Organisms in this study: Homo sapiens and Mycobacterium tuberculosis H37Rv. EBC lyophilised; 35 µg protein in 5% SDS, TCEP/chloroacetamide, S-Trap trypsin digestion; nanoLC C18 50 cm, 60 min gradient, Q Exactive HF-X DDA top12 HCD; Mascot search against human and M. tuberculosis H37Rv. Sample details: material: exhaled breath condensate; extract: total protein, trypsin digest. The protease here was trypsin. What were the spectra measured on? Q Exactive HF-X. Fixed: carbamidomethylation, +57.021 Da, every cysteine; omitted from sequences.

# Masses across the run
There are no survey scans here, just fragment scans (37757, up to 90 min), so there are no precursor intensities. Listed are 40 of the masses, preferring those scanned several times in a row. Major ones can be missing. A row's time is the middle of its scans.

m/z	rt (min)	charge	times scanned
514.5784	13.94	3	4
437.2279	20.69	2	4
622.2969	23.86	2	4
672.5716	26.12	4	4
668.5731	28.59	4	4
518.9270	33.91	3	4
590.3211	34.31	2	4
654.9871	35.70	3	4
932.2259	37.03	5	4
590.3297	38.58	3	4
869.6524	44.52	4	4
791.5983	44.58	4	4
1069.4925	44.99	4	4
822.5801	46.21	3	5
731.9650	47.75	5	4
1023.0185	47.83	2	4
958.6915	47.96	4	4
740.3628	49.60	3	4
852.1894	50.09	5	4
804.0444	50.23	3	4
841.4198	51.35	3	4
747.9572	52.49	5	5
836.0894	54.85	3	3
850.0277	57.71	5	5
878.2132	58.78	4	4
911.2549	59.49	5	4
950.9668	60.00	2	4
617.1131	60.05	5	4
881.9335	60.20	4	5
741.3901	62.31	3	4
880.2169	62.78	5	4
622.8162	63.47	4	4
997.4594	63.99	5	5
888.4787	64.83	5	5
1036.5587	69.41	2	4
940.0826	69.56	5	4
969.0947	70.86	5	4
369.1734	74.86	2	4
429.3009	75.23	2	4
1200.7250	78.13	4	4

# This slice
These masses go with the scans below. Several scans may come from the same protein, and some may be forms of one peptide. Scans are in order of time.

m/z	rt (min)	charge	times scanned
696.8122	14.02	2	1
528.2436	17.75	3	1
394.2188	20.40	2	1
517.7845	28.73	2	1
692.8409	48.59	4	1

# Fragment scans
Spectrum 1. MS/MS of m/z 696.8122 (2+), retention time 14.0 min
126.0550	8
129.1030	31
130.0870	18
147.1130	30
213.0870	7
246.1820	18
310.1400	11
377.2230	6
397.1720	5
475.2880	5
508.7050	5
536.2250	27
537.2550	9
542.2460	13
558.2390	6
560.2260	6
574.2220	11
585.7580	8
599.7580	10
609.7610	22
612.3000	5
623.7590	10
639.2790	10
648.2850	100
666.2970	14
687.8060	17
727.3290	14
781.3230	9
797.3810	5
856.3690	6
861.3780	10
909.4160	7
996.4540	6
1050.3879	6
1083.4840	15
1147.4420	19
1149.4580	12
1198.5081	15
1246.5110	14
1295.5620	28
Interpretation: PPDSSKDECMVK (0.99)
Interpreted peaks:
126.0550	8	?
129.1030	31	y1-H2O
130.0870	18	y1-NH3
147.1130	30	y1
213.0870	7	internal-PD
246.1820	18	y2
310.1400	11	b3
377.2230	6	y3
397.1720	5	b4
475.2880	5	?
508.7050	5	b9(2+)
536.2250	27	?
537.2550	9	y4
542.2460	13	y9(2+)
558.2390	6	?
560.2260	6	?
574.2220	11	b10(2+)
585.7580	8	?
599.7580	10	y10(2+)
609.7610	22	?
612.3000	5	b6
623.7590	10	b11(2+)
639.2790	10	y11-H2O(2+)
648.2850	100	y11(2+)
666.2970	14	y5
687.8060	17	parent-H2O(2+)
727.3290	14	b7
781.3230	9	y6
797.3810	5	?
856.3690	6	b8
861.3780	10	?
909.4160	7	y7
996.4540	6	y8
1050.3879	6	?
1083.4840	15	y9
1147.4420	19	b10
1149.4580	12	?
1198.5081	15	y10
1246.5110	14	b11
1295.5620	28	y11

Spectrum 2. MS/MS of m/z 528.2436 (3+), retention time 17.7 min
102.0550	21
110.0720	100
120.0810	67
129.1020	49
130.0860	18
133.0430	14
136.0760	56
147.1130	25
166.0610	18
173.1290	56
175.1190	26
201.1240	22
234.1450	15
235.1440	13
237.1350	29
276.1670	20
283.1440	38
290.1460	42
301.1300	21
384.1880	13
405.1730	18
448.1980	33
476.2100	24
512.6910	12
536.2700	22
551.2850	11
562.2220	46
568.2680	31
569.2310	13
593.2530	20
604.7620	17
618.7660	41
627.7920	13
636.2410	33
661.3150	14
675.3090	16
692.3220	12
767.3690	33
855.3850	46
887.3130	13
Interpretation: FYHPDKEDGM[Oxidation]LSK (0.90)
Interpreted peaks:
102.0550	21	imm(E)
110.0720	100	imm(H)
120.0810	67	imm(F)
129.1020	49	y1-H2O
130.0860	18	y1-NH3
133.0430	14	?
136.0760	56	imm(Y)
147.1130	25	y1
166.0610	18	?
173.1290	56	?
175.1190	26	?
201.1240	22	?
234.1450	15	y2
235.1440	13	?
237.1350	29	?
276.1670	20	?
283.1440	38	a2
290.1460	42	?
301.1300	21	?
384.1880	13	?
405.1730	18	?
448.1980	33	b3
476.2100	24	?
512.6910	12	?
536.2700	22	y10-CH4SO(2+)
551.2850	11	y5
562.2220	46	?
568.2680	31	y10(2+)
569.2310	13	?
593.2530	20	?
604.7620	17	?
618.7660	41	?
627.7920	13	y11-H2O(2+)
636.2410	33	?
661.3150	14	?
675.3090	16	?
692.3220	12	?
767.3690	33	?
855.3850	46	?
887.3130	13	?

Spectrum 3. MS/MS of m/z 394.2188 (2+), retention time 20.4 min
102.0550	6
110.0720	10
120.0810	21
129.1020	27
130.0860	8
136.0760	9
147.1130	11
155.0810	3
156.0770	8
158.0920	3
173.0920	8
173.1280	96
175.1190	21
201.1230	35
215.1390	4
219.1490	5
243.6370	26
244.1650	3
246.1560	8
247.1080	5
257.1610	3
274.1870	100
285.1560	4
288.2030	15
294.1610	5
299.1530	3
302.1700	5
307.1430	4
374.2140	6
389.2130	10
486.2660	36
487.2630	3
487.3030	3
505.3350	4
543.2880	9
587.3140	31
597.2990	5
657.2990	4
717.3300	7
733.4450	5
Interpretation: SLTPDVR (0.98)
From: Adenosylhomocysteinase (ahcY, P9WGV3, Mycobacterium tuberculosis)
Interpreted peaks:
102.0550	6	?
110.0720	10	?
120.0810	21	?
129.1020	27	?
130.0860	8	?
136.0760	9	?
147.1130	11	?
155.0810	3	?
156.0770	8	?
158.0920	3	y1-NH3
173.0920	8	?
173.1280	96	a2
175.1190	21	y1
201.1230	35	b2
215.1390	4	internal-LT
219.1490	5	?
243.6370	26	y4(2+)
244.1650	3	?
246.1560	8	?
247.1080	5	?
257.1610	3	y2-NH3
274.1870	100	y2
285.1560	4	y5-H2O(2+)
288.2030	15	?
294.1610	5	y5(2+)
299.1530	3	?
302.1700	5	b3
307.1430	4	?
374.2140	6	?
389.2130	10	y3
486.2660	36	y4
487.2630	3	?
487.3030	3	?
505.3350	4	?
543.2880	9	?
587.3140	31	y5
597.2990	5	?
657.2990	4	?
717.3300	7	?
733.4450	5	?

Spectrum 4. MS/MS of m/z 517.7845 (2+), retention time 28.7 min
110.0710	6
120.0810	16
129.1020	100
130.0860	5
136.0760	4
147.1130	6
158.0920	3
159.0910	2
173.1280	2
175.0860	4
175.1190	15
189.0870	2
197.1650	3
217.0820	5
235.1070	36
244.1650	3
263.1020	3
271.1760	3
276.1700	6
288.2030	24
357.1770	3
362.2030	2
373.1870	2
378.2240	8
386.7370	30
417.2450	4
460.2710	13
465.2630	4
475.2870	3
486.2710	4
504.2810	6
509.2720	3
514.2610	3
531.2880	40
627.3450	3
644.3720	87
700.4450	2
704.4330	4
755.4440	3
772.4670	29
Interpretation: DFKLNELR (0.99)
Interpreted peaks:
110.0710	6	?
120.0810	16	imm(F)
129.1020	100	?
130.0860	5	?
136.0760	4	?
147.1130	6	?
158.0920	3	y1-NH3
159.0910	2	?
173.1280	2	?
175.0860	4	?
175.1190	15	y1
189.0870	2	?
197.1650	3	?
217.0820	5	?
235.1070	36	a2
244.1650	3	?
263.1020	3	b2
271.1760	3	y2-NH3
276.1700	6	internal-FK
288.2030	24	y2
357.1770	3	internal-LNE
362.2030	2	?
373.1870	2	b3-H2O
378.2240	8	y6-NH3(2+)
386.7370	30	y6(2+)
417.2450	4	y3
460.2710	13	y7(2+)
465.2630	4	?
475.2870	3	?
486.2710	4	b4-H2O
504.2810	6	b4
509.2720	3	parent-NH3(2+)
514.2610	3	y4-NH3
531.2880	40	y4
627.3450	3	y5-NH3
644.3720	87	y5
700.4450	2	?
704.4330	4	?
755.4440	3	y6-NH3
772.4670	29	y6

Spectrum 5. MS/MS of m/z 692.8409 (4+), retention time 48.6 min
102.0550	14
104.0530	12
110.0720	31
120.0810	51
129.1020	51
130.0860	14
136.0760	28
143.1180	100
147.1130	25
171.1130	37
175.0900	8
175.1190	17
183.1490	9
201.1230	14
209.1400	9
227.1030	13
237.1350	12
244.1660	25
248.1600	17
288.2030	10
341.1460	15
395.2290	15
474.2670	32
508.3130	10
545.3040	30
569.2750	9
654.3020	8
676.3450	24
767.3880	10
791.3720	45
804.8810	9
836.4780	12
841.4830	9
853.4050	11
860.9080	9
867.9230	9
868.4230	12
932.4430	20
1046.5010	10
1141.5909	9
Interpretation: AMKDHAILGNIGHFDNEIDMAGLER selected as M+1 (0.90)
From: Adenosylhomocysteinase (ahcY, P9WGV3, Mycobacterium tuberculosis)
Interpreted peaks:
102.0550	14	imm(E)
104.0530	12	imm(M)
110.0720	31	imm(H)
120.0810	51	imm(F)
129.1020	51	?
130.0860	14	?
136.0760	28	?
143.1180	100	?
147.1130	25	?
171.1130	37	?
175.0900	8	a2
175.1190	17	y1
183.1490	9	?
201.1230	14	?
209.1400	9	?
227.1030	13	?
237.1350	12	?
244.1660	25	?
248.1600	17	?
288.2030	10	?
341.1460	15	?
395.2290	15	?
474.2670	32	y4
508.3130	10	?
545.3040	30	y5
569.2750	9	?
654.3020	8	b6
676.3450	24	y6
767.3880	10	b7
791.3720	45	y7
804.8810	9	?
836.4780	12	?
841.4830	9	?
853.4050	11	?
860.9080	9	?
867.9230	9	b16(2+)
868.4230	12	b16(2+) 13C
932.4430	20	b17(2+)
1046.5010	10	b19(2+)
1141.5909	9	?

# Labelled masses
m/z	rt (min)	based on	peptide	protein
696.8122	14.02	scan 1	PPDSSKDECMVK	-
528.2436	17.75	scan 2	FYHPDKEDGM[Oxidation]LSK	-
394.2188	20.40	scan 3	SLTPDVR	ahcY
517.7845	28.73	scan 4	DFKLNELR	-
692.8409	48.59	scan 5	AMKDHAILGNIGHFDNEIDMAGLER selected as M+1	ahcY

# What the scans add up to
- Scans 3 and 5: 2 peptides of Adenosylhomocysteinase (ahcY, P9WGV3, Mycobacterium tuberculosis). These scans cover residues 10-16 and 351-375 of its 495 residues.